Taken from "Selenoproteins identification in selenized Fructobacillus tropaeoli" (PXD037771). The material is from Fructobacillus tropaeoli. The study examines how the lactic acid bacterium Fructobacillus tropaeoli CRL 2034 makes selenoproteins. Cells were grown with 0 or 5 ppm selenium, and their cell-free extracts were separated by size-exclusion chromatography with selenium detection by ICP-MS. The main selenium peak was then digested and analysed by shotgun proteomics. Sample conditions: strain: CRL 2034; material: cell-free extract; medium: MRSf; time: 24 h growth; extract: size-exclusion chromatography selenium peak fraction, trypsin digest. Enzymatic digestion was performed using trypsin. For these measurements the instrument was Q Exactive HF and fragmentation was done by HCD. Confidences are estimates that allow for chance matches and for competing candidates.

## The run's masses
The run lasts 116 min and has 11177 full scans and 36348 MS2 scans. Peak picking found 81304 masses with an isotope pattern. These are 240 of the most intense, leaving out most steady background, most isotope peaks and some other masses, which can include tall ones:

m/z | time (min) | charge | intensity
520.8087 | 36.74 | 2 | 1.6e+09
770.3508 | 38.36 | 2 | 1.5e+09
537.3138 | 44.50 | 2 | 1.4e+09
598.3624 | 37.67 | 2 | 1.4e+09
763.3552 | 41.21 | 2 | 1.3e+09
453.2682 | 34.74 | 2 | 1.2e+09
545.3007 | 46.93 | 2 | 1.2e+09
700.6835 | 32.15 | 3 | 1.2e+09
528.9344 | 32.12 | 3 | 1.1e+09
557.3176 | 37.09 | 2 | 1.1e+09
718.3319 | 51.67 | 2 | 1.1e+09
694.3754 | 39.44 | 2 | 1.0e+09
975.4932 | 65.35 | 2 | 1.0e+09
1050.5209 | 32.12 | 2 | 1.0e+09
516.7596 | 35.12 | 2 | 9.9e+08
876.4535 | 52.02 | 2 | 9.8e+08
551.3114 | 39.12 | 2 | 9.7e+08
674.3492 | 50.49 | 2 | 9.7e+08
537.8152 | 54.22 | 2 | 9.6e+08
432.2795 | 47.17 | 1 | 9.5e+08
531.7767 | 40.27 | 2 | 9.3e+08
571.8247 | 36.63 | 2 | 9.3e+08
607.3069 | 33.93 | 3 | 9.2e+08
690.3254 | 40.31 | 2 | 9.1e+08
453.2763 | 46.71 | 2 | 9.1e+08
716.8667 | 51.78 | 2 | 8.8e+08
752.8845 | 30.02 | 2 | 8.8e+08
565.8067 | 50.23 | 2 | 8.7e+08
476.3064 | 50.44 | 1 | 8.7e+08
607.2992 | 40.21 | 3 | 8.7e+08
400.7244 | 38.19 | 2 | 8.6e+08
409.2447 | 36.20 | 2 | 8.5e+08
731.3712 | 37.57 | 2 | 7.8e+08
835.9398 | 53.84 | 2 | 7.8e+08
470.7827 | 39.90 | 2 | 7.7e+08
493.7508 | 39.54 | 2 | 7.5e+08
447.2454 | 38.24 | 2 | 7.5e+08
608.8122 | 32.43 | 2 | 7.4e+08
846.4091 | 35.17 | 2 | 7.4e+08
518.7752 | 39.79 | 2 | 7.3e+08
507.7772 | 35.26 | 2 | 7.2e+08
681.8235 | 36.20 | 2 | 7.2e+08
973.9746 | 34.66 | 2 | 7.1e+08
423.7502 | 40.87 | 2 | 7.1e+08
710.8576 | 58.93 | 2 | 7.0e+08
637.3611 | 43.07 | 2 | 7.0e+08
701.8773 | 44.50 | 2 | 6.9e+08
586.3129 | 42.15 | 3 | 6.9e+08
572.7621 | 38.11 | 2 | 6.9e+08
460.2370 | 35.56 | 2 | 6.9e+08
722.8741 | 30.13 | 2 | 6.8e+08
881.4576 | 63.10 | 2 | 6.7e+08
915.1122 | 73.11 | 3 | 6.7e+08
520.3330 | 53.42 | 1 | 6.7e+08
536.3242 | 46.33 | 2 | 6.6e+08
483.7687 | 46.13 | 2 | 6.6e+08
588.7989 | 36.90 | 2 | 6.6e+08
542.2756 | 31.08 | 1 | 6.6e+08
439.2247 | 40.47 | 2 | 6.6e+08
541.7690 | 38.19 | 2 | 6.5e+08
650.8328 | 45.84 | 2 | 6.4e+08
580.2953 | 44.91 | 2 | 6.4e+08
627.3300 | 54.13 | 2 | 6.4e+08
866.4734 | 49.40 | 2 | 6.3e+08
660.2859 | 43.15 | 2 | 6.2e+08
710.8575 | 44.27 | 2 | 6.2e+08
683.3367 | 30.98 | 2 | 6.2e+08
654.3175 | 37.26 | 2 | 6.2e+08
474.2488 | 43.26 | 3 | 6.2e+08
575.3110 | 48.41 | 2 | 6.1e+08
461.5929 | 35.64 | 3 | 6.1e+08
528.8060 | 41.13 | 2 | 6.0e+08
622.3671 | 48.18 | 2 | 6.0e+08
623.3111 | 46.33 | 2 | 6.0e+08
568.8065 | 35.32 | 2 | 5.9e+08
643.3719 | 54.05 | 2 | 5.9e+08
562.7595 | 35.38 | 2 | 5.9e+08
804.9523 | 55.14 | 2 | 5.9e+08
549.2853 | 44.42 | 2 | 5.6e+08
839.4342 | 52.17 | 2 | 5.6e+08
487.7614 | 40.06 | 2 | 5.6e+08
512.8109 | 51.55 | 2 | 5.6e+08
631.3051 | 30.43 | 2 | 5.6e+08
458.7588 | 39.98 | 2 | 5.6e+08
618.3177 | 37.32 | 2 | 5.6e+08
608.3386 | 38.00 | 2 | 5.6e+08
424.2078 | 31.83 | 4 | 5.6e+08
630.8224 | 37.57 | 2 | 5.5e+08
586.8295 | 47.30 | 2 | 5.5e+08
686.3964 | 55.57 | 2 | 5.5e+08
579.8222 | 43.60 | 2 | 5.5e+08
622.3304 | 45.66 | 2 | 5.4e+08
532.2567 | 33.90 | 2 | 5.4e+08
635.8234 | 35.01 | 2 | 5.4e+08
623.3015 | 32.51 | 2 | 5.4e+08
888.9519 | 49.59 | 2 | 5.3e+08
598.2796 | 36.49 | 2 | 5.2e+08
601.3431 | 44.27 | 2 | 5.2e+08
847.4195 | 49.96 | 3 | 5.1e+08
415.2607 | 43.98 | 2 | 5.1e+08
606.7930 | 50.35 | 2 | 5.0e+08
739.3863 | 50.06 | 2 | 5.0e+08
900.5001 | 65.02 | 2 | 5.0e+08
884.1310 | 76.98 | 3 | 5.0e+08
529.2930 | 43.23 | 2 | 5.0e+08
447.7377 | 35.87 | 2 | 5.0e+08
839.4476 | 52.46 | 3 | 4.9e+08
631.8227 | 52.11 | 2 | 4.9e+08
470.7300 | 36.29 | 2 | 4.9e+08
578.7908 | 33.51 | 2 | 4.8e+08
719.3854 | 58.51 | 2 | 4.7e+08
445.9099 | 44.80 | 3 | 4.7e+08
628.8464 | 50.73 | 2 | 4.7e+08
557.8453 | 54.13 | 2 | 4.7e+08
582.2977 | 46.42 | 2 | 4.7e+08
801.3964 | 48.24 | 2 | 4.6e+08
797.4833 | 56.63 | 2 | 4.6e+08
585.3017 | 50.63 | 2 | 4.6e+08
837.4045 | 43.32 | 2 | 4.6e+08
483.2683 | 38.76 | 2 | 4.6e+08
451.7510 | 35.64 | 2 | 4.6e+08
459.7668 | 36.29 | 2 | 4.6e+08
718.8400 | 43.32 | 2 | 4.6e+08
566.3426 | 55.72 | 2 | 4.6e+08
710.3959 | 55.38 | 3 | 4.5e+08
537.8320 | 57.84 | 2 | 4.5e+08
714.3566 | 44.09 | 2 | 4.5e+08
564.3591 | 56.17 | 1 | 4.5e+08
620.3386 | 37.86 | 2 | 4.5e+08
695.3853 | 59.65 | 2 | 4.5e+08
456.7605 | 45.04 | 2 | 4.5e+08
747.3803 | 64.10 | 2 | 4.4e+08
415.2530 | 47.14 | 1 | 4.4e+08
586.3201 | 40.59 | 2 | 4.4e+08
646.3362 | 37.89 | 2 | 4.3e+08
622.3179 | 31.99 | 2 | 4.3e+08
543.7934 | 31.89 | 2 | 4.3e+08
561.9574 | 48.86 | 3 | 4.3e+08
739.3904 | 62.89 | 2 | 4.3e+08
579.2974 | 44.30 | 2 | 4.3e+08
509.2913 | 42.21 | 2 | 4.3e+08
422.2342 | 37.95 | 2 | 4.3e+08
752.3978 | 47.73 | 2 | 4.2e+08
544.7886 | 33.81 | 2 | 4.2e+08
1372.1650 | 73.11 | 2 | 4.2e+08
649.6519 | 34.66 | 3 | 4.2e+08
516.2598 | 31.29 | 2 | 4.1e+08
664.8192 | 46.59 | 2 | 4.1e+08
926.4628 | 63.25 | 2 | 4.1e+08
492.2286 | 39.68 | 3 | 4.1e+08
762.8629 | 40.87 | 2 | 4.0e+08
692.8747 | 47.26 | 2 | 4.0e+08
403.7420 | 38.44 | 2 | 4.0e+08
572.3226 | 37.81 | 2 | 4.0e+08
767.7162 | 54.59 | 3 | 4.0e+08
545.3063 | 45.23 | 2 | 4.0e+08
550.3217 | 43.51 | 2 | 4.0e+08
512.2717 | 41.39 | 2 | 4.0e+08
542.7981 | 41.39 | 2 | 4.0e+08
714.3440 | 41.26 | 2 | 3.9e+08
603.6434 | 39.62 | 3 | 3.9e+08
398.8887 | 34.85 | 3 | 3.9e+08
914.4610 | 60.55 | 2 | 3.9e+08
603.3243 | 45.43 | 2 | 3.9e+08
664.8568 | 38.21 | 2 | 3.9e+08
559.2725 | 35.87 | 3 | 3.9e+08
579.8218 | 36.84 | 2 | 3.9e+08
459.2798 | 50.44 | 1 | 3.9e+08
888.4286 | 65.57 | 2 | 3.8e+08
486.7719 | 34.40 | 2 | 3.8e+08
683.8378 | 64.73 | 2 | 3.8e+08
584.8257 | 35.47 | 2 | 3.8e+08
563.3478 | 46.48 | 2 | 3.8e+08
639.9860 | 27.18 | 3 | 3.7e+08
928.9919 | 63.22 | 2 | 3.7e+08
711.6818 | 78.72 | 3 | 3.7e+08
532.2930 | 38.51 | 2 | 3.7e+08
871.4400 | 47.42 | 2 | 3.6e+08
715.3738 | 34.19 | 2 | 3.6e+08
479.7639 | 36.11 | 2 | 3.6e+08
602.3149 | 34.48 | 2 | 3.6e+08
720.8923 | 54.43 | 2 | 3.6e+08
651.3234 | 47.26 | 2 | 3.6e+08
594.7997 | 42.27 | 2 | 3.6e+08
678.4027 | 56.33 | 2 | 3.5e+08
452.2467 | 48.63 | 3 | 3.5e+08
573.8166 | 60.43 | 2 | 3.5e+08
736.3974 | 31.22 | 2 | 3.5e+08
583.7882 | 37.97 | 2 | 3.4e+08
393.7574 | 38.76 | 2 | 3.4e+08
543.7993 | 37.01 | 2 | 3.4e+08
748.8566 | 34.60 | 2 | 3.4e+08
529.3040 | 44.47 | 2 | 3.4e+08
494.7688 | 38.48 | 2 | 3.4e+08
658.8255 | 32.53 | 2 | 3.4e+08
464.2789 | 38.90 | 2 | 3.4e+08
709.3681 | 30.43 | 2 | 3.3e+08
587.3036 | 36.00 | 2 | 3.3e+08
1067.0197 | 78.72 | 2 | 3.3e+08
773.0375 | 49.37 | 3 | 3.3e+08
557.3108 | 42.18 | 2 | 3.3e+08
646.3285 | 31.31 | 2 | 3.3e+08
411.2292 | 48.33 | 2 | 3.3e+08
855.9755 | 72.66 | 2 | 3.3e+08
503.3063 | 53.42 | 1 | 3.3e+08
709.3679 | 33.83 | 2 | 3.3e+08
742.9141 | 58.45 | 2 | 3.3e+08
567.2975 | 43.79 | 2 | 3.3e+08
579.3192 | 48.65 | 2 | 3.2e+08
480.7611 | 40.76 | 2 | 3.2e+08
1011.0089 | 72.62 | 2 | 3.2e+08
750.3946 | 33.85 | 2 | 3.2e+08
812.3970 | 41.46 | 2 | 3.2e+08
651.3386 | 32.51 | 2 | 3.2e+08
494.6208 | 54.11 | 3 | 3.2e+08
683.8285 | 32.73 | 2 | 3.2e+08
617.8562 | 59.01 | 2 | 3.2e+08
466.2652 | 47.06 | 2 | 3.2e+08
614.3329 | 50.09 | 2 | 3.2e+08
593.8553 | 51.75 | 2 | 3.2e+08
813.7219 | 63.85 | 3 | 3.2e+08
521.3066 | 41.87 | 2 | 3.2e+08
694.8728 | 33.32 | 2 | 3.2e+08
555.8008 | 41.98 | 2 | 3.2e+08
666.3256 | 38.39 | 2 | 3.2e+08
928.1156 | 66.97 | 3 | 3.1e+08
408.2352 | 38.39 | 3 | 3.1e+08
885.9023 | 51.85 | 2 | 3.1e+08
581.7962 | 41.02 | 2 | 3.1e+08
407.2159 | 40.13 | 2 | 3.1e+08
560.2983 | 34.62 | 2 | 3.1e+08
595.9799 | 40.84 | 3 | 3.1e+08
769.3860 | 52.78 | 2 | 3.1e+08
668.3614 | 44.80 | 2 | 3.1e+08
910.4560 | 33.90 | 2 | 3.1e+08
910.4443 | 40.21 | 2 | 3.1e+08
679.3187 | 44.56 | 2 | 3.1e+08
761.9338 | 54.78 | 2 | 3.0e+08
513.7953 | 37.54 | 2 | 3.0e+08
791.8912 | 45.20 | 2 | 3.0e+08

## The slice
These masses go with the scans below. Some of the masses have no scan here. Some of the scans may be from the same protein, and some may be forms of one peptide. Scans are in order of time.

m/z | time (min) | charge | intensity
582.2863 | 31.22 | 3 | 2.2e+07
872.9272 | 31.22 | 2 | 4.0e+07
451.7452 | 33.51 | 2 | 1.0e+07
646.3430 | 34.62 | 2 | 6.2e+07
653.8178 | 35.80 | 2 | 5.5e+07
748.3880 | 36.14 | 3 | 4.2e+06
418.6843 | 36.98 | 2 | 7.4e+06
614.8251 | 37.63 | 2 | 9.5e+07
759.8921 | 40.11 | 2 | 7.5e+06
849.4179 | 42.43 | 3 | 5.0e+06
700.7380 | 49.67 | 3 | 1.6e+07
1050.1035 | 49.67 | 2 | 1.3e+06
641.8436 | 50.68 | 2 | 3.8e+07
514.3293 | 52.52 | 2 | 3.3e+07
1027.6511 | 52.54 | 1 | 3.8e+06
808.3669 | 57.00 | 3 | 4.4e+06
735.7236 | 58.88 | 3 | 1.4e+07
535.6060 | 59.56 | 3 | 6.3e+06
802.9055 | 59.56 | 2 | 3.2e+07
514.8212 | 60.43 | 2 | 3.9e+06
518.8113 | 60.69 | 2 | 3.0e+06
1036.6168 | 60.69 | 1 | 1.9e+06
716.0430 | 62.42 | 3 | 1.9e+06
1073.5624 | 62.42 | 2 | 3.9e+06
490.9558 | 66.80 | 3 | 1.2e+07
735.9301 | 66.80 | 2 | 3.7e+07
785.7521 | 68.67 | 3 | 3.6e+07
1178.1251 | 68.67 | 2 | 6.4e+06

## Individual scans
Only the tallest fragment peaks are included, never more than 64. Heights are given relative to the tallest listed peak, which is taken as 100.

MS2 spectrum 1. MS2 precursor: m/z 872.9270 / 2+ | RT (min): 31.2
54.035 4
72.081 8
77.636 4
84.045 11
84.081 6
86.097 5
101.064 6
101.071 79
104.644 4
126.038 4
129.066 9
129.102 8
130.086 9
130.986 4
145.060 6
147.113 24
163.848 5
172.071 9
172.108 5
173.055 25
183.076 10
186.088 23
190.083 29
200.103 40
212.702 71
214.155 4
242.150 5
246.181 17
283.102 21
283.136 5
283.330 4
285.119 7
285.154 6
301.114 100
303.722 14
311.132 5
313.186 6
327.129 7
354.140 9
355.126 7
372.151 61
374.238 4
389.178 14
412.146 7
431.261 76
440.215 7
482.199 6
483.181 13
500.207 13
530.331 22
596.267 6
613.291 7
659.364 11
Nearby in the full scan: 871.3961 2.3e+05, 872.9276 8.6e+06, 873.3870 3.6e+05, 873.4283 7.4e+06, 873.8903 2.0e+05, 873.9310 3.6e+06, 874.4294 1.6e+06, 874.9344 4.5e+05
Proposed peptide: DGQAQLSGNSQEVGQVK - almost certain, 99%
Marked peaks:
ion	m/z
b3	301.114
immonium Q	101.071
y4	431.261
b4	372.151
int(QA)	200.103
b2	173.055
y1	147.113
int(GQ)	186.088
y5	530.331
b3-H2O	283.102
y2	246.181
b5	500.207
b5-NH3	483.181
immonium E-H2O	84.045
y6	659.364
y1-NH3	130.086
int(GN)	172.071
b4-H2O	354.140
y1-H2O	129.102
immonium V	72.081
b4-NH3	355.126
b6	613.291
b6-NH3	596.267
int(VGQ)	285.154
int(AQL)	313.186
b5-H2O	482.199
a2	145.060
immonium K-NH3	84.081
int(QL)	242.150
immonium L/I	86.097
int(QA-CO)	172.108
int(QL-CO)	214.155
y3	374.238

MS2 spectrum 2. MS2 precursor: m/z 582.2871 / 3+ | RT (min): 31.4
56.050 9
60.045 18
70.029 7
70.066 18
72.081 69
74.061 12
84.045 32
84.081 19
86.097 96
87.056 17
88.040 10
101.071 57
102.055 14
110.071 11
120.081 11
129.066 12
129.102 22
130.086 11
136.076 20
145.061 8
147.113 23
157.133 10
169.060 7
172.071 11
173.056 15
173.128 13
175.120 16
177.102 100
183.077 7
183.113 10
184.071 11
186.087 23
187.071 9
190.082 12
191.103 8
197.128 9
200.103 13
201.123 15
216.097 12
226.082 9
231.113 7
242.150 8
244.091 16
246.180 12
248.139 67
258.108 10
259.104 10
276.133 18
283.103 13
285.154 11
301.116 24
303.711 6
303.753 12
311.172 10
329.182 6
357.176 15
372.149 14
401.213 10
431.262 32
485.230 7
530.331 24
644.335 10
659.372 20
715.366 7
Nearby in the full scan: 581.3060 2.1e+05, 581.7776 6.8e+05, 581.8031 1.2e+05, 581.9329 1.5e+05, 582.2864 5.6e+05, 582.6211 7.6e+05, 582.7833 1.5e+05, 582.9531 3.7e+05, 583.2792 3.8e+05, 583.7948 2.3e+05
The same neutral mass as scan 1, in a different charge state and at about the same time. The peaks in common include that scan's b2, b3, b4, y1, y2, y4, y5 and y6.
Proposed peptide: DGQAQLSGNSQEVGQVK - almost certain, 99%
Marked peaks:
ion	m/z
immonium L/I	86.097
immonium V	72.081
immonium Q	101.071
immonium E-H2O	84.045
y4	431.262
b3	301.116
y5	530.331
y1	147.113
y1-H2O	129.102
y6	659.372
immonium K-NH3	84.081
immonium S	60.045
immonium N	87.056
b2	173.056
int(QEV)	357.176
immonium E	102.055
b4	372.149
b3-H2O	283.103
y1²⁺	74.061
y2	246.180
y1-NH3	130.086
int(VGQ)	285.154
int(SGN)	259.104
int(QLS-H2O)	311.172
a1	88.040
a2	145.061
int(QLS)	329.182

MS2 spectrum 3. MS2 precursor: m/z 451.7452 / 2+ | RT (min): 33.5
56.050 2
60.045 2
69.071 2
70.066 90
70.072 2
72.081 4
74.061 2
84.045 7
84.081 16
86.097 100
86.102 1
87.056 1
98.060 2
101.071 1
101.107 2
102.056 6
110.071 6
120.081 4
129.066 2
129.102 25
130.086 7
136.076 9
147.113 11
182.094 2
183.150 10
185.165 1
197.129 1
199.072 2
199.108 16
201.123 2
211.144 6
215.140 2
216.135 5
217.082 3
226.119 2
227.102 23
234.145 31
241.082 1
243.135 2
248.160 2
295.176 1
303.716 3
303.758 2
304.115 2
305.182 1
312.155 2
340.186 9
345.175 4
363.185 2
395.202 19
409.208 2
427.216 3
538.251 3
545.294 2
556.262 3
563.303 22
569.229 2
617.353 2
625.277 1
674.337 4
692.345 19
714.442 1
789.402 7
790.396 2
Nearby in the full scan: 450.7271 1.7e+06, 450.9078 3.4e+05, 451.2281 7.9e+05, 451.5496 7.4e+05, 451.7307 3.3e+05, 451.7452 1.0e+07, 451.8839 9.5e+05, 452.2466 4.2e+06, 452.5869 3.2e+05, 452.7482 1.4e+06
Proposed peptide: LPELSESK - almost certain, 98%
Marked peaks:
ion	m/z
immonium L/I	86.097
immonium P	70.066
y2	234.145
y1-H2O	129.102
int(PE)	227.102
y5	563.303
y6	692.345
y7²⁺	395.202
int(PE-CO)	199.108
immonium K-NH3	84.081
y1	147.113
a2	183.150
b3	340.186
y7	789.402
y1-NH3	130.086
immonium E-H2O	84.045
immonium E	102.056
b2	211.144
y2-H2O	216.135
y3-H2O	345.175
y6-H2O	674.337
int(PELSE)	556.262
int(SE)	217.082
int(PELS)	427.216
int(LS)	201.123
y3	363.185
int(SES)	304.115
int(EL-CO)	215.140
immonium K	101.107
immonium S	60.045
y5-H2O	545.294
int(SE-H2O)	199.072
int(EL)	243.135

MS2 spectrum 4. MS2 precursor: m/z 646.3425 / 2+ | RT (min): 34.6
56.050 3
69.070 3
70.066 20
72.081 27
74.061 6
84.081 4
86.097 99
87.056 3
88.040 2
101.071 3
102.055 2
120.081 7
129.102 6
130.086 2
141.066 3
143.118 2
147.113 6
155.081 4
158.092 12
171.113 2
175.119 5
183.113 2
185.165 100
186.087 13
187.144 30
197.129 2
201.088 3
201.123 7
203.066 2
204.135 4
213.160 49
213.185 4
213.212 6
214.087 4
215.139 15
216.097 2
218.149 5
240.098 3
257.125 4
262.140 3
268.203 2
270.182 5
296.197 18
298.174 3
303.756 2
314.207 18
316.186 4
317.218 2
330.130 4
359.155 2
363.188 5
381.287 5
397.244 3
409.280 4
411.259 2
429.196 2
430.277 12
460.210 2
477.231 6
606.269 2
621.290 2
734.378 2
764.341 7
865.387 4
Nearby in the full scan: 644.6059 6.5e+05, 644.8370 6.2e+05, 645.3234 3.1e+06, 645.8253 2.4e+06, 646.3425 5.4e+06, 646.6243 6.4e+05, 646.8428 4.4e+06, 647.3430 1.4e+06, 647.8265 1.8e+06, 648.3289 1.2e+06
Proposed peptide: IVTLTGTENTDK - almost certain, 99%
Marked peaks:
ion	m/z
a2	185.165
immonium L/I	86.097
b2	213.160
int(TL-CO)	187.144
immonium V	72.081
b3-H2O	296.197
b3	314.207
int(TL)	215.139
y7	764.341
int(VT)	201.123
y1	147.113
y1-H2O	129.102
immonium T	74.061
y4	477.231
y3	363.188
y8	865.387
immonium K-NH3	84.081
b4-H2O	409.280
int(TLT)	316.186
int(TLT-H2O)	298.174
immonium N	87.056
y2	262.140
y5	606.269
int(TL-H2O)	197.129
y1-NH3	130.086
immonium D	88.040
immonium E	102.055
int(VT-H2O)	183.113
int(NT)	216.097

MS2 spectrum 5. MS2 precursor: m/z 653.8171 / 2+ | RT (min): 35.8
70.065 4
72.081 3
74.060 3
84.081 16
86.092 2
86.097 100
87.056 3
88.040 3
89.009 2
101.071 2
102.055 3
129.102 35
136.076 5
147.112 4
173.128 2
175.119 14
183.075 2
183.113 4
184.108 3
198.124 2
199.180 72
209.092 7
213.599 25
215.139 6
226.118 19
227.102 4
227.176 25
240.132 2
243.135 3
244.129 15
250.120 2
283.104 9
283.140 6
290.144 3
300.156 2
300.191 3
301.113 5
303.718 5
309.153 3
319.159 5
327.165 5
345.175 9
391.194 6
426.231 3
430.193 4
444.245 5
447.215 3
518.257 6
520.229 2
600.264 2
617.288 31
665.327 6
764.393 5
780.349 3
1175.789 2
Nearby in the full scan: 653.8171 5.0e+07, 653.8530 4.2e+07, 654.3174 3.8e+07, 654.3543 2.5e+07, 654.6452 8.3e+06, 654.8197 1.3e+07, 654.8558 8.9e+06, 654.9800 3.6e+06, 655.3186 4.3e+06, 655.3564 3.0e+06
Proposed peptide: LLEGNYPETDR - almost certain, 99%
Marked peaks:
ion	m/z
immonium L/I	86.097
a2	199.180
y5	617.288
b2	227.176
y1	175.119
int(EGN-H2O)	283.104
int(PE-H2O)	209.092
int(LE-CO)	215.139
y3	391.194
int(EGN)	301.113
immonium Y	136.076
int(PE)	227.102
immonium P	70.065
immonium D	88.040
int(LE)	243.135
immonium E	102.055
y2	290.144
y5²⁺	309.153
immonium N	87.056
y6	780.349
immonium T	74.060
int(LEG)	300.156
y5-NH3	600.264
y4	520.229
Another precursor seems to contribute: DKTVVVFAQGDK (2+), giving y1 147.112, b2 244.129, y3 319.159, b3 345.175, b4 444.245, y5 518.257, y6 665.327, y7 764.393

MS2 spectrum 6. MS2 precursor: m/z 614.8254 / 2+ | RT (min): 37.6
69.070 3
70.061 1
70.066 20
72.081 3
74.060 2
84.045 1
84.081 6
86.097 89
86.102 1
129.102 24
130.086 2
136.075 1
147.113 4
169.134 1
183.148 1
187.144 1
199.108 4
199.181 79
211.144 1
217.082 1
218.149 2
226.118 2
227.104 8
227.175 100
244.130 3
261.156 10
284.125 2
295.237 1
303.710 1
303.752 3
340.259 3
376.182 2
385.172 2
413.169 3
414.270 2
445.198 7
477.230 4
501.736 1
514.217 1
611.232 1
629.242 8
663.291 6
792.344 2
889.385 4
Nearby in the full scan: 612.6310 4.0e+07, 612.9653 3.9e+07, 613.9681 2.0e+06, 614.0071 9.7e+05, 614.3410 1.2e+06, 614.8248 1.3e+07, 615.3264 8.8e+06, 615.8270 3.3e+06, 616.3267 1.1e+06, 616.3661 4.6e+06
Proposed peptide: IIIPEGETDNK - almost certain, 99%
Marked peaks:
ion	m/z
b2	227.175
immonium L/I	86.097
a2	199.181
y1-H2O	129.102
immonium P	70.066
y2	261.156
int(PEGETD)	629.242
int(PE)	227.104
y8²⁺	445.198
y6	663.291
immonium K-NH3	84.081
int(PE-CO)	199.108
y4	477.230
y8	889.385
y1	147.113
int(PEGE)	413.169
y2-NH3	244.130
b3	340.259
immonium T	74.060
int(PEG)	284.125
y1-NH3	130.086
y3	376.182
int(IP)	211.144
int(TD)	217.082
immonium E-H2O	84.045
int(IP-CO)	183.148
int(PEGET)	514.217
y9²⁺	501.736

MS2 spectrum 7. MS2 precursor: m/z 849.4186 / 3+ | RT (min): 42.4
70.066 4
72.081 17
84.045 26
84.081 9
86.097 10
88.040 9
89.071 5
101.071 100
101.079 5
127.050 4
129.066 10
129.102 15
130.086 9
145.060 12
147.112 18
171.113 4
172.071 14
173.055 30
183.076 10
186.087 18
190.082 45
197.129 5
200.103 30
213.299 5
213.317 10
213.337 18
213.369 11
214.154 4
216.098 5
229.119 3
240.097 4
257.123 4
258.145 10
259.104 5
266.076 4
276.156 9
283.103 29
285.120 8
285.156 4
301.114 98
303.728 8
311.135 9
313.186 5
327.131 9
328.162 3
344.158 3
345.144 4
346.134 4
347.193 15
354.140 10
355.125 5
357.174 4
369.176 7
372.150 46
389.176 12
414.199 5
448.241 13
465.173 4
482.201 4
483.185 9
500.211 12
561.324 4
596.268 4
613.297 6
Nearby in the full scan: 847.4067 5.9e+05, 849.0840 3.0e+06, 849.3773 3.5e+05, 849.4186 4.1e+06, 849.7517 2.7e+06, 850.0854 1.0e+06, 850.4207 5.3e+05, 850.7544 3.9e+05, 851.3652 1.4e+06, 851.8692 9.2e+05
Proposed peptide: DGQAQLSGNSQEVGQVKEELTAEK via the M+1 peak - highly likely, 90%
Marked peaks:
ion	m/z
immonium Q	101.071
b3	301.114
b4	372.150
b2	173.055
int(QA)	200.103
b3-H2O	283.103
immonium E-H2O	84.045
int(GQ)	186.087
y1	147.112
immonium V	72.081
y3	347.193
y1-H2O	129.102
int(GN)	172.071
y4	448.241
b5	500.211
a2	145.060
y2-H2O	258.145
immonium L/I	86.097
b4-H2O	354.140
y1-NH3	130.086
b5-NH3	483.185
y2	276.156
immonium K-NH3	84.081
a1	88.040
b6	613.297
int(AQL)	313.186
b4-NH3	355.125
int(QEVG)	414.199
int(SGN)	259.104
int(SQ)	216.098
b6-NH3	596.268
int(GQA)	257.123
b5-H2O	482.201
int(QEV)	357.174
y5	561.324
int(VGQ)	285.156
int(SGNS)	346.134
a4	344.158
int(EV)	229.119
int(QAQ)	328.162

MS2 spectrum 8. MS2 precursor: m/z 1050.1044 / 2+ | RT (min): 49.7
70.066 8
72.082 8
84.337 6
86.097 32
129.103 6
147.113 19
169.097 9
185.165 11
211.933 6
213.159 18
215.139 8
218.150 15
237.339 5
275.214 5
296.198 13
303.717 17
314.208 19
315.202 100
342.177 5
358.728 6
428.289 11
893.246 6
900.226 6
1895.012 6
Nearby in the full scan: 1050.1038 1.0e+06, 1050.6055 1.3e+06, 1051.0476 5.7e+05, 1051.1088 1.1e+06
Against scan 4, this peptide measures about 807.52 Da heavier. The peaks in common include scan 4's b2, b3 and y1.
Proposed peptide: IVTLTGTENTDKVSVIIPAK - highly likely, 90%
Marked peaks:
ion	m/z
y3	315.202
immonium L/I	86.097
y1	147.113
b3	314.208
b2	213.159
y2	218.150
b3-H2O	296.198
a2	185.165
y4	428.289
int(PA)	169.097
int(TL)	215.139
immonium V	72.082
immonium P	70.066
y1-H2O	129.103

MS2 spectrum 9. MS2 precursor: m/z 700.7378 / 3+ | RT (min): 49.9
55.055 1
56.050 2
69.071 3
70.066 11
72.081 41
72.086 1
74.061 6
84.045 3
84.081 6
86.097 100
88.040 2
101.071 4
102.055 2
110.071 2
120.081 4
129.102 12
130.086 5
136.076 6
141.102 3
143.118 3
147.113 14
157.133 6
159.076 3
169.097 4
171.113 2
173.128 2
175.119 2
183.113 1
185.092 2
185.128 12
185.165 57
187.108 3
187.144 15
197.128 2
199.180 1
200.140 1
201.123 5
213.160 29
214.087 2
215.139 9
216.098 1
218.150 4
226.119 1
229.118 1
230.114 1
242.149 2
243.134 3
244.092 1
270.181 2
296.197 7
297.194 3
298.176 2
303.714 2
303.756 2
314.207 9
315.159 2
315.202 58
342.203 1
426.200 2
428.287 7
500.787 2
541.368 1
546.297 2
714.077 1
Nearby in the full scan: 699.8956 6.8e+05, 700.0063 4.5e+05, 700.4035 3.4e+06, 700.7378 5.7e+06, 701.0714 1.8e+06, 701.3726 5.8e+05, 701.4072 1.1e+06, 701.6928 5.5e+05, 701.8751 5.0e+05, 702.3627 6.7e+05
Proposed peptide: IVTLTGTENTDKVSVIIPAK via the M+1 peak - highly likely, 90%
Marked peaks:
ion	m/z
immonium L/I	86.097
y3	315.202
a2	185.165
immonium V	72.081
b2	213.160
int(TL-CO)	187.144
y1	147.113
y1-H2O	129.102
immonium P	70.066
int(TL)	215.139
b3	314.207
y4	428.287
b3-H2O	296.197
immonium K-NH3	84.081
y1²⁺	74.061
y1-NH3	130.086
y2-NH3	201.123
y2	218.150
int(PA)	169.097
y3-H2O	297.194
int(TG)	159.076
immonium E-H2O	84.045
int(VS)	187.108
int(PA-CO)	141.102
int(TL-H2O)	197.128
immonium E	102.055
y3-NH3	298.176
immonium D	88.040
int(NT)	216.098
y5	541.368
y2-H2O	200.140
int(EN)	244.092

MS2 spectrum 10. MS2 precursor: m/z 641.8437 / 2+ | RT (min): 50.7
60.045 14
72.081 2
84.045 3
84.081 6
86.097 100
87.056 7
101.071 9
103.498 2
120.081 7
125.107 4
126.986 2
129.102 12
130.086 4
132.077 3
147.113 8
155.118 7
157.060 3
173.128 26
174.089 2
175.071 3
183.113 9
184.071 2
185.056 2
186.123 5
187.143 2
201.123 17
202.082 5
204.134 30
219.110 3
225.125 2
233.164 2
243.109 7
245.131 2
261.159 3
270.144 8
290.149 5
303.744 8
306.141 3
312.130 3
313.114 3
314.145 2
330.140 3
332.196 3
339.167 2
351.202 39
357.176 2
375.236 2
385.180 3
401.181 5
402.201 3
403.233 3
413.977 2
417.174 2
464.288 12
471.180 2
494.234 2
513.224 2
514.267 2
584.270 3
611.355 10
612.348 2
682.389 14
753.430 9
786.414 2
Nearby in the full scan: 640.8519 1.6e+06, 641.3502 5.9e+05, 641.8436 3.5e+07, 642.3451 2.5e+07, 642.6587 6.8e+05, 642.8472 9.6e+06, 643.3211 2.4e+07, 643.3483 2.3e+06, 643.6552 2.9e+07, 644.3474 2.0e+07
Proposed peptide: LSSNQAAFIFGK - almost certain, 99%
Marked peaks:
ion	m/z
immonium L/I	86.097
y3	351.202
y2	204.134
a2	173.128
b2	201.123
immonium S	60.045
y6	682.389
y1-H2O	129.102
y4	464.288
y5	611.355
b2-H2O	183.113
y7	753.430
immonium Q	101.071
y1	147.113
b3-H2O	270.144
immonium F	120.081
int(NQ)	243.109
immonium N	87.056
immonium K-NH3	84.081
int(SN)	202.082
int(SNQA)	401.181
int(AAF)	290.149
y2-H2O	186.123
y1-NH3	130.086
int(FI)	261.159
int(SNQ)	330.140
immonium Q-NH3	84.045
b4	402.201
int(NQAA)	385.180
int(SNQ-H2O)	312.130
int(AFI)	332.196
int(AAFI)	403.233
b6-NH3	584.270
int(SS-H2O)	157.060
int(SS)	175.071
int(NQA)	314.145
int(FI-CO)	233.164
int(SN-CO)	174.089
int(SN-H2O)	184.071
int(SSNQ)	417.174

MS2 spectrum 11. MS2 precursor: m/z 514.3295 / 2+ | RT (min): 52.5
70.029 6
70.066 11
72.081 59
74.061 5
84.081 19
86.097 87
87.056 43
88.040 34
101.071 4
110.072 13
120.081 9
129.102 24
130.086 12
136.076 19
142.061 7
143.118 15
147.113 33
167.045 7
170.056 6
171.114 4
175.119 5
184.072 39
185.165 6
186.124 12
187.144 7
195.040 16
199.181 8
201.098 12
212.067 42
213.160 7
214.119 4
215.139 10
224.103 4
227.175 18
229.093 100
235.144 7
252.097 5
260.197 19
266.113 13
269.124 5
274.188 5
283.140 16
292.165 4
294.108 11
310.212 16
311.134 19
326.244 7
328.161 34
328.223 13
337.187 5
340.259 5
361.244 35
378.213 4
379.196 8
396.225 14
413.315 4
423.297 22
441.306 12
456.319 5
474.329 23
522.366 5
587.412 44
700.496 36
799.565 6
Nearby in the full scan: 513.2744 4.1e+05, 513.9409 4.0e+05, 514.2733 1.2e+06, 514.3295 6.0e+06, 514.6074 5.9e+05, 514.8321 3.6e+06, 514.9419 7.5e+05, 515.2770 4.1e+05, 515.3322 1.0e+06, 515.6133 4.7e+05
Proposed peptide: NNVILLTIK - almost certain, 99%
Marked peaks:
ion	m/z
b2	229.093
immonium L/I	86.097
immonium V	72.081
y5	587.412
a1	87.056
b2-NH3	212.067
y6	700.496
y3	361.244
b3	328.161
y1	147.113
y1-H2O	129.102
y4	474.329
b3-NH3	311.134
y2	260.197
immonium K-NH3	84.081
int(IL)	227.175
int(LLT-H2O)	310.212
int(LLT)	328.223
a2	201.098
y1-NH3	130.086
int(NV-CO)	186.124
int(ILLT)	441.306
int(LT)	215.139
int(IL-CO)	199.181
int(LT-CO)	187.144
int(VI)	213.160
int(VIL)	326.244
y7	799.565
int(VI-CO)	185.165
y4-H2O	456.319
int(ILL)	340.259
immonium T	74.061
int(NV)	214.119

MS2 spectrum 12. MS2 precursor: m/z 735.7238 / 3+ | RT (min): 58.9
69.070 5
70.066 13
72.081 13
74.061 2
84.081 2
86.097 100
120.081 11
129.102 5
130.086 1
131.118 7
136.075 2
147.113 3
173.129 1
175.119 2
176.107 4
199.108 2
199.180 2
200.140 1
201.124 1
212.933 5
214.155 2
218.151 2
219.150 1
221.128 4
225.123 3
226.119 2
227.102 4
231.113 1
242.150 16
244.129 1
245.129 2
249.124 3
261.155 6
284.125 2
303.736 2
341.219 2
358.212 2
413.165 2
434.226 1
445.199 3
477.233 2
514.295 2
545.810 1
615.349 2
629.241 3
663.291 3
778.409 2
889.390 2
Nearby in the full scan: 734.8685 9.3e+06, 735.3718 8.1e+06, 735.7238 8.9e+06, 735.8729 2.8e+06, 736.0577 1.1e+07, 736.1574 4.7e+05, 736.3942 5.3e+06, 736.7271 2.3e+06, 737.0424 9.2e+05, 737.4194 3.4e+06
Compared with scan 6, the neutral mass is about 976.51 Da heavier. The peaks in common include that scan's y1, y2, y4, y6, y8 and y8²⁺.
Proposed peptide: FTTNLRPFIIIPEGETDNK - highly likely, 90%
Marked peaks:
ion	m/z
immonium L/I	86.097
immonium P	70.066
immonium F	120.081
y2	261.155
y1-H2O	129.102
int(PE)	227.102
a2	221.128
y6	663.291
b2	249.124
y8²⁺	445.199
int(PEGETD)	629.241
y1	147.113
int(PE-CO)	199.108
y1²⁺	74.061
y8	889.390
y4	477.233
immonium K-NH3	84.081
int(PEGE)	413.165
int(PF)	245.129
int(PFI)	358.212
int(PEG)	284.125
b2-H2O	231.113
y2-NH3	244.129
y1-NH3	130.086
b9²⁺	545.810

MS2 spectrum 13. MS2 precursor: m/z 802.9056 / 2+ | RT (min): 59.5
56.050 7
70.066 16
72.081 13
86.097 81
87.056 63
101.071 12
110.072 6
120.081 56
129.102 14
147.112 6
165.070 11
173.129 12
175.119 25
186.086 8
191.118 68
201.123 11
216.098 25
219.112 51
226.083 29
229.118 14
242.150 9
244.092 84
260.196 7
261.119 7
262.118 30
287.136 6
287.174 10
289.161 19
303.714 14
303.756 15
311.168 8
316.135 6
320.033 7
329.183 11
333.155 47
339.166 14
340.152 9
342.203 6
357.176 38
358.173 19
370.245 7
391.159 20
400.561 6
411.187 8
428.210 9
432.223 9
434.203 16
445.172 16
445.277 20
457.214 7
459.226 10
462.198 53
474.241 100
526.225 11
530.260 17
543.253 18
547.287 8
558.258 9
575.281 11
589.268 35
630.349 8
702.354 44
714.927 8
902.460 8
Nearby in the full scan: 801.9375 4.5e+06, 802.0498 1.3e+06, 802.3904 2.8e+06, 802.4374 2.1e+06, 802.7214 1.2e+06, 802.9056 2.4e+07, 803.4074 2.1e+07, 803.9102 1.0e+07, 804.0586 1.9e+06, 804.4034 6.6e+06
Proposed peptide: AFNELQSLLDGQNR - almost certain, 99%
Marked peaks:
ion	m/z
y4	474.241
int(NE)	244.092
immonium L/I	86.097
a2	191.118
immonium N	87.056
immonium F	120.081
b4	462.198
b2	219.112
b3	333.155
y6	702.354
int(NEL)	357.176
y5	589.268
int(FN)	262.118
int(NE-H2O)	226.083
y1	175.119
int(QS)	216.098
int(FNE)	391.159
y2	289.161
b4-NH3	445.172
a4	434.203
int(NEL-H2O)	339.166
int(LD)	229.118
immonium Q	101.071
int(SL-CO)	173.129
int(LQS)	329.183
int(SL)	201.123
b5	575.281
int(LQ)	242.150
b5-NH3	558.258
a5	547.287
int(GQ)	186.086
y8	902.460
y4-NH3	457.214
int(LLD)	342.203

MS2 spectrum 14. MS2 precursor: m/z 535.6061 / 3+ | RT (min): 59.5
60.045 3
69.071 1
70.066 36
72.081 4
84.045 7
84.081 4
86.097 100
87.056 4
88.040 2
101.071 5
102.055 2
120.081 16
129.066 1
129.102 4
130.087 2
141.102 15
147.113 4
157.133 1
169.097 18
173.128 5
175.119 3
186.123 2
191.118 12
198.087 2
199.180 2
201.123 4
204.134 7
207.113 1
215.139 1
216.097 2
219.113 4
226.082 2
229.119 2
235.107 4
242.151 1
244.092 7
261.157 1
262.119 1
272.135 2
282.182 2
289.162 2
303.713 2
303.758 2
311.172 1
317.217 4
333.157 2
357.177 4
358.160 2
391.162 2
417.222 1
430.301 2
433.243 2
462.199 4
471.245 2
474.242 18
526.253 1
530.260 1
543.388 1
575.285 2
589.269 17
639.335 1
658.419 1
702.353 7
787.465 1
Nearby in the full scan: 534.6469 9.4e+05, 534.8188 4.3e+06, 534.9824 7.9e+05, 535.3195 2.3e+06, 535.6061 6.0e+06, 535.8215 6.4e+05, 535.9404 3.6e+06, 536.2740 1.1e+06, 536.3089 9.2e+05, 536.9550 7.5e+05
Same neutral mass as scan 13, at another charge and at about the same time. Recurring here: that scan's b3, b4, b5, y1, y2, y4, y5 and y6.
Proposed peptide: AFNELQSLLDGQNR - almost certain, 99%
Marked peaks:
ion	m/z
immonium L/I	86.097
y4	474.242
y5	589.269
immonium F	120.081
a2	191.118
y6	702.353
int(NE)	244.092
immonium E-H2O	84.045
immonium Q	101.071
int(SL-CO)	173.128
int(SL)	201.123
immonium N	87.056
b4	462.199
b2	219.113
int(NEL)	357.177
immonium S	60.045
y1	175.119
int(QS)	216.097
b3	333.157
y2-NH3	272.135
int(LD)	229.119
int(QS-H2O)	198.087
y2	289.162
immonium E	102.055
int(NE-H2O)	226.082
b5	575.285
immonium D	88.040
int(FNE)	391.162
y3	417.222
int(LQ)	242.151
int(FN)	262.119

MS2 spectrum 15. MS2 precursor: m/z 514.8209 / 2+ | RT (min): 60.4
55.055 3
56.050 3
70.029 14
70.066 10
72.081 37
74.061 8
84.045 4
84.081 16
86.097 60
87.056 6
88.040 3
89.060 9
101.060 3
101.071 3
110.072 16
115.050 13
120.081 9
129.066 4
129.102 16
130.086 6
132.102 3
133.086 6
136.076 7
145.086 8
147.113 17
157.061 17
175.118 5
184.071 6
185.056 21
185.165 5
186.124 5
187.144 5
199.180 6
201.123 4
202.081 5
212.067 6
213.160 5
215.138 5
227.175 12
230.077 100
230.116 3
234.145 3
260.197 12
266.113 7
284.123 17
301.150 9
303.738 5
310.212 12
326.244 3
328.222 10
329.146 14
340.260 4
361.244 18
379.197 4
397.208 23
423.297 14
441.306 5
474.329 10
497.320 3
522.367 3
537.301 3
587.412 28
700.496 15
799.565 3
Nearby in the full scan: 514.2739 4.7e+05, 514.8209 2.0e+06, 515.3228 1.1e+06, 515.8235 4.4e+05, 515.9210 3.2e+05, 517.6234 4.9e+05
Relative to scan 11, this peptide measures about 0.98 Da heavier. The peaks in common include that scan's y1, y2, y3, y4, y5, y6 and y7. Moved by the same mass: scan 11's b2 to 230.077, b3 to 329.146.
Proposed peptide: NN(+0.98)VILLTIK - about even, 60% or N(+0.98)NVILLTIK - about even, 40%
Marked peaks, assuming the first:
ion	m/z
b2	230.077
immonium L/I	86.097
immonium V	72.081
y5	587.412
y3	361.244
y1	147.113
y1-H2O	129.102
immonium K-NH3	84.081
y6	700.496
b3	329.146
int(IL)	227.175
int(LLT-H2O)	310.212
y2	260.197
y4	474.329
int(LLT)	328.222
a3	301.150
immonium T	74.061
b2-H2O	212.067
a1	87.056
y1-NH3	130.086
int(IL-CO)	199.180
int(ILLT)	441.306
int(LT)	215.138
a2	202.081
int(VI)	213.160
int(LT-CO)	187.144
int(VI-CO)	185.165
int(ILL)	340.260
int(VIL)	326.244
y7	799.565
b5-H2O	537.301

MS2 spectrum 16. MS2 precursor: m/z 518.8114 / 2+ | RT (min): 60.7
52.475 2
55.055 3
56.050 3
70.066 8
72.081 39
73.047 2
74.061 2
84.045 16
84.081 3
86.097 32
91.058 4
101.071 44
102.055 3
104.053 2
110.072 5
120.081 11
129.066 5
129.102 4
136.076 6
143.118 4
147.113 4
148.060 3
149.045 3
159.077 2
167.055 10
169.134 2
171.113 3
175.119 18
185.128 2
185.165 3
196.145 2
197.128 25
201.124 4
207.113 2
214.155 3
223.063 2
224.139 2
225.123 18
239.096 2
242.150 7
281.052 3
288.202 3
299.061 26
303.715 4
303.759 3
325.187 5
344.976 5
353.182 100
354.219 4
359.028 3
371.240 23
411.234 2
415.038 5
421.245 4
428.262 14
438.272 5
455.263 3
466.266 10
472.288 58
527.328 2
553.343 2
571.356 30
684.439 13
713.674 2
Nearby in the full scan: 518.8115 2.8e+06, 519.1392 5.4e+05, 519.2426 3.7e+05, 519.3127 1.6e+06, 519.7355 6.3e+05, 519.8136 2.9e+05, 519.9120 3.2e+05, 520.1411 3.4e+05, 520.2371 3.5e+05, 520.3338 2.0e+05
Proposed peptide: (-17.03)-QLQLVTPVR - almost certain, 99%
Marked peaks:
ion	m/z
b3	353.182
y4	472.288
immonium Q	101.071
immonium V	72.081
immonium L/I	86.097
y5	571.356
a2	197.128
y3	371.240
b2	225.123
y1	175.119
a1	84.045
y6	684.439
b4	466.266
immonium P	70.066
int(LQ)	242.150
a3	325.187
a4	438.272
int(VT)	201.124
int(LQ-CO)	214.155
y4-NH3	455.263
immonium T	74.061
b2-H2O	207.113
y5-H2O	553.343

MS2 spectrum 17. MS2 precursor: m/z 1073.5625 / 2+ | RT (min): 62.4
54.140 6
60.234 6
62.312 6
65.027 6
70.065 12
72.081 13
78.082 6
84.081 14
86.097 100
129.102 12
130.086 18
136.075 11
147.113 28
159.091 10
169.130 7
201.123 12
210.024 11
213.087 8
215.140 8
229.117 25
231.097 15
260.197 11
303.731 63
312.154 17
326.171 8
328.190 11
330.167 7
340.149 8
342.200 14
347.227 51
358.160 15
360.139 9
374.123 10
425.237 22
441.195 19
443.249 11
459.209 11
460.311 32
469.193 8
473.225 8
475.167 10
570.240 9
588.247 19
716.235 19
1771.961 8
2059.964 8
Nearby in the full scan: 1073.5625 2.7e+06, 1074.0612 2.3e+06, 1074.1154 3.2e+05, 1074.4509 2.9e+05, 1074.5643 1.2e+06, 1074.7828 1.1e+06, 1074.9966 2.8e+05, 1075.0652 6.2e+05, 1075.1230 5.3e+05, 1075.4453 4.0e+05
Proposed peptide: LDLTEEDLVLTGSNADISIK - highly likely, 90%
Marked peaks:
ion	m/z
immonium L/I	86.097
y3	347.227
y4	460.311
y1	147.113
b2	229.117
b4-H2O	425.237
y1-NH3	130.086
int(DLT-H2O)	312.154
int(EDL)	358.160
int(TE)	231.097
immonium K-NH3	84.081
b3	342.200
immonium V	72.081
a2	201.123
y1-H2O	129.102
y2	260.197
int(DLTE)	459.209
b4	443.249
int(TEED)	475.167
int(TEE)	360.139
int(TE-H2O)	213.087
int(EDL-H2O)	340.149
int(LTEE)	473.225
int(LT)	215.140
int(DLT)	330.167

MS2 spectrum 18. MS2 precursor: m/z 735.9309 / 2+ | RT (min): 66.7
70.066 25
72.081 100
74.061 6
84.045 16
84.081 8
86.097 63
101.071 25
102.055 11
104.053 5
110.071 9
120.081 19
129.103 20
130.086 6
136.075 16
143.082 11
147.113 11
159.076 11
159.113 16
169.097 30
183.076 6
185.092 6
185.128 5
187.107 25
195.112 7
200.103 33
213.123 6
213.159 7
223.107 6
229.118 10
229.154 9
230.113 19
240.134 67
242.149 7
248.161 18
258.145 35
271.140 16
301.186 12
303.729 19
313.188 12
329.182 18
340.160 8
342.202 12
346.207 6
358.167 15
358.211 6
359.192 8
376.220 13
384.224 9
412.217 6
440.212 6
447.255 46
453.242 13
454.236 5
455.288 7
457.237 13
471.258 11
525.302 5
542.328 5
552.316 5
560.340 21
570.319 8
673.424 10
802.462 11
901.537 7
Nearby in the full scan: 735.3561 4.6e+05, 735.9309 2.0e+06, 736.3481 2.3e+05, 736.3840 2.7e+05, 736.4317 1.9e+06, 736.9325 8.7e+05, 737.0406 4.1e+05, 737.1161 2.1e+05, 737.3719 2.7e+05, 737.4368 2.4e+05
Proposed peptide: VSAAQLVEIIAQTK - almost certain, 99%
Marked peaks:
ion	m/z
immonium V	72.081
b3-H2O	240.134
immonium L/I	86.097
y4	447.255
b3	258.145
int(AQ)	200.103
b2-H2O	169.097
b2	187.107
immonium Q	101.071
y5	560.340
y1-H2O	129.103
int(QT)	230.113
b4	329.182
y2	248.161
immonium E-H2O	84.045
int(AAQ)	271.140
a2	159.113
y3	376.220
b5	457.237
a4	301.186
int(AQL)	313.188
int(LVE)	342.202
y1	147.113
int(SA)	159.076
int(AA)	143.082
y7	802.462
immonium E	102.055
int(VE)	229.118
y6	673.424
int(AAQL)	384.224
y3-NH3	359.192
immonium K-NH3	84.081
b6	570.319
int(LV)	213.159
int(QL)	242.149
y8	901.537
int(LVEI)	455.288
y1-NH3	130.086
y3-H2O	358.211
b5-NH3	440.212
immonium T	74.061
int(IA)	185.128
y5-H2O	542.328
b6-H2O	552.316

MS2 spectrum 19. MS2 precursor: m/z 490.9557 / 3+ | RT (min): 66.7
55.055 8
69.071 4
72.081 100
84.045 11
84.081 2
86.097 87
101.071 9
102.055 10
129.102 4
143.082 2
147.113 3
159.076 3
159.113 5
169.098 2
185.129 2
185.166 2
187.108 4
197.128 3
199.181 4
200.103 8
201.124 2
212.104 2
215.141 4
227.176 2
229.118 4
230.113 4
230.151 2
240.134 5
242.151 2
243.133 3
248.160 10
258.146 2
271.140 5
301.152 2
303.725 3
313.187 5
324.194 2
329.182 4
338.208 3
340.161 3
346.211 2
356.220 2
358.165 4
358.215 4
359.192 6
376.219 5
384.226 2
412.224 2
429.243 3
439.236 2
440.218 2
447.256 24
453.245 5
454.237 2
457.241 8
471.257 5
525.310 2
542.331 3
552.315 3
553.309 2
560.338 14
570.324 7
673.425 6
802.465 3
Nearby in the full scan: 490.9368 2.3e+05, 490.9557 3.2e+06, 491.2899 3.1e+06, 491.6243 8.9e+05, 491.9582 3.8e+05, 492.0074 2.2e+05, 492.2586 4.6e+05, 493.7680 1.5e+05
Same neutral mass as scan 18, in a different charge state and at about the same time. Shared peaks include that scan's b6, y1, y2, y3, y4, y5, y6 and y7.
Proposed peptide: VSAAQLVEIIAQTK - almost certain, 99%
Marked peaks:
ion	m/z
immonium V	72.081
immonium L/I	86.097
y4	447.256
y5	560.338
immonium E-H2O	84.045
y2	248.160
immonium E	102.055
immonium Q	101.071
int(AQ)	200.103
b5	457.241
b6	570.324
y6	673.425
y3-NH3	359.192
int(AAQ)	271.140
y3	376.219
a2	159.113
b3-H2O	240.134
int(AQL)	313.187
b4	329.182
b2	187.108
int(II-CO)	199.181
int(VE)	229.118
int(EI-CO)	215.141
y1-H2O	129.102
int(QT)	230.113
int(EI)	243.133
y7	802.465
y1	147.113
b6-H2O	552.315
y4-H2O	429.243
int(EII-H2O)	338.208
int(SA)	159.076
y5-H2O	542.331
immonium K-NH3	84.081
int(AAQL)	384.226
int(EII)	356.220
int(QL)	242.151
a3	230.151
int(IA)	185.129
b2-H2O	169.098
b5-NH3	440.218
int(AQT)	301.152
int(AA)	143.082
int(II)	227.176
b3	258.146
int(QT-H2O)	212.104
int(VE-CO)	201.124

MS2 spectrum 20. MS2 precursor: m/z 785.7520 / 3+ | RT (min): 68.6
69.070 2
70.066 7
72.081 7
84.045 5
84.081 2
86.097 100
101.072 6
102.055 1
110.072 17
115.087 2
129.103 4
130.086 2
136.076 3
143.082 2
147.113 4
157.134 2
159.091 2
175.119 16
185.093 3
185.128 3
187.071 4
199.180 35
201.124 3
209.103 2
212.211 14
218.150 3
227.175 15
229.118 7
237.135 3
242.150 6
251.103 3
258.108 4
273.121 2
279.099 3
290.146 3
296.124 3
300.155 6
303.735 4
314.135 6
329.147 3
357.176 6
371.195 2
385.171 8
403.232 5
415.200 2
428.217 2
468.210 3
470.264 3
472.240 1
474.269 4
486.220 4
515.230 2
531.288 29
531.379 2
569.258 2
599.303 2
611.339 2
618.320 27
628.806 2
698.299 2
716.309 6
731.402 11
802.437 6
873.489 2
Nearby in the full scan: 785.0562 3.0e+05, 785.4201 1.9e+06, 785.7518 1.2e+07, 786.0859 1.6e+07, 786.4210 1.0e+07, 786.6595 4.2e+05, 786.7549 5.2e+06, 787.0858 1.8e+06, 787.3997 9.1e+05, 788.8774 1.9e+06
Proposed peptide: LIPSEATTELQIDAAALSGAIDR - almost certain, 99%
Marked peaks:
ion	m/z
immonium L/I	86.097
a2	199.180
y5	531.288
y6	618.320
y1	175.119
b2	227.175
y7	731.402
int(PSEA)	385.171
int(ID)	229.118
immonium P	70.066
int(LQ)	242.150
immonium Q	101.072
int(PSE)	314.135
int(QID)	357.176
int(IDA)	300.155
y8	802.437
immonium E-H2O	84.045
y3	403.232
y4	474.269
int(PSEAT)	486.220
int(DAA)	258.108
int(DA)	187.071
int(LQID)	470.264
y2	290.146
int(AL)	185.128
int(PSE-H2O)	296.124
int(PS)	185.093
int(DAAA)	329.147
int(LS)	201.124
y2-NH3	273.121
int(QIDA)	428.217
int(ELQ)	371.195
int(AL-CO)	157.134
int(AA-CO)	115.087
int(AA)	143.082
b6	611.339
immonium E	102.055
int(TELQ)	472.240

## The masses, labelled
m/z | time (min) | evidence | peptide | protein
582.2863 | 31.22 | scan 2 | DGQAQLSGNSQEVGQVK | dnaN
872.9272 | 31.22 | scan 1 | DGQAQLSGNSQEVGQVK | dnaN
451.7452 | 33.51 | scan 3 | LPELSESK | dnaN
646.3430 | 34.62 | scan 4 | IVTLTGTENTDK | dnaN
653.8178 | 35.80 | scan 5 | LLEGNYPETDR | dnaN
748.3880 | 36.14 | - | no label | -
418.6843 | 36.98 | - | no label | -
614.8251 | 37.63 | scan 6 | IIIPEGETDNK | dnaN
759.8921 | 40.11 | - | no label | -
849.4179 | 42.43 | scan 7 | DGQAQLSGNSQEVGQVKEELTAEK via the M+1 peak | dnaN
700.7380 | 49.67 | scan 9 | IVTLTGTENTDKVSVIIPAK via the M+1 peak | dnaN
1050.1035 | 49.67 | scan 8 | IVTLTGTENTDKVSVIIPAK | dnaN
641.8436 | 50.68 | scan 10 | LSSNQAAFIFGK | dnaN
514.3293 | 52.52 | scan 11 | NNVILLTIK | dnaN
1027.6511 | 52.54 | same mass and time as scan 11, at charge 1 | NNVILLTIK | dnaN
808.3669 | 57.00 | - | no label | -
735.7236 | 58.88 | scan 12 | FTTNLRPFIIIPEGETDNK | dnaN
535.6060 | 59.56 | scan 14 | AFNELQSLLDGQNR | dnaN
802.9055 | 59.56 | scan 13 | AFNELQSLLDGQNR | dnaN
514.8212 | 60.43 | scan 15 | NN(+0.98)VILLTIK (site uncertain) | dnaN
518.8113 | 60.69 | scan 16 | (-17.03)-QLQLVTPVR | dnaN
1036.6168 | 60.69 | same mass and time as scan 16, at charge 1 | (-17.03)-QLQLVTPVR | dnaN
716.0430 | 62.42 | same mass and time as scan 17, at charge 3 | LDLTEEDLVLTGSNADISIK | dnaN
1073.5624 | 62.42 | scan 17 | LDLTEEDLVLTGSNADISIK | dnaN
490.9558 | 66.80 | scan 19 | VSAAQLVEIIAQTK | dnaN
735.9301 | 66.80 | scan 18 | VSAAQLVEIIAQTK | dnaN
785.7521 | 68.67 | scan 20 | LIPSEATTELQIDAAALSGAIDR | dnaN
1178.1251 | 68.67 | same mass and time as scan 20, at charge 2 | LIPSEATTELQIDAAALSGAIDR | dnaN

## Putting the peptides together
- Scans 1, 2, 3, 4, 5, 6, 7, 8, 9, 10, 11, 12, 13, 14, 15, 16, 17, 18, 19 and 20: 15 peptides of Beta sliding clamp (dnaN, A0A3F3HG34). These scans cover residues 35-54, 124-131, 135-148, 186-219, 224-235, 242-275, 285-317 and 348-375 of its 377 residues.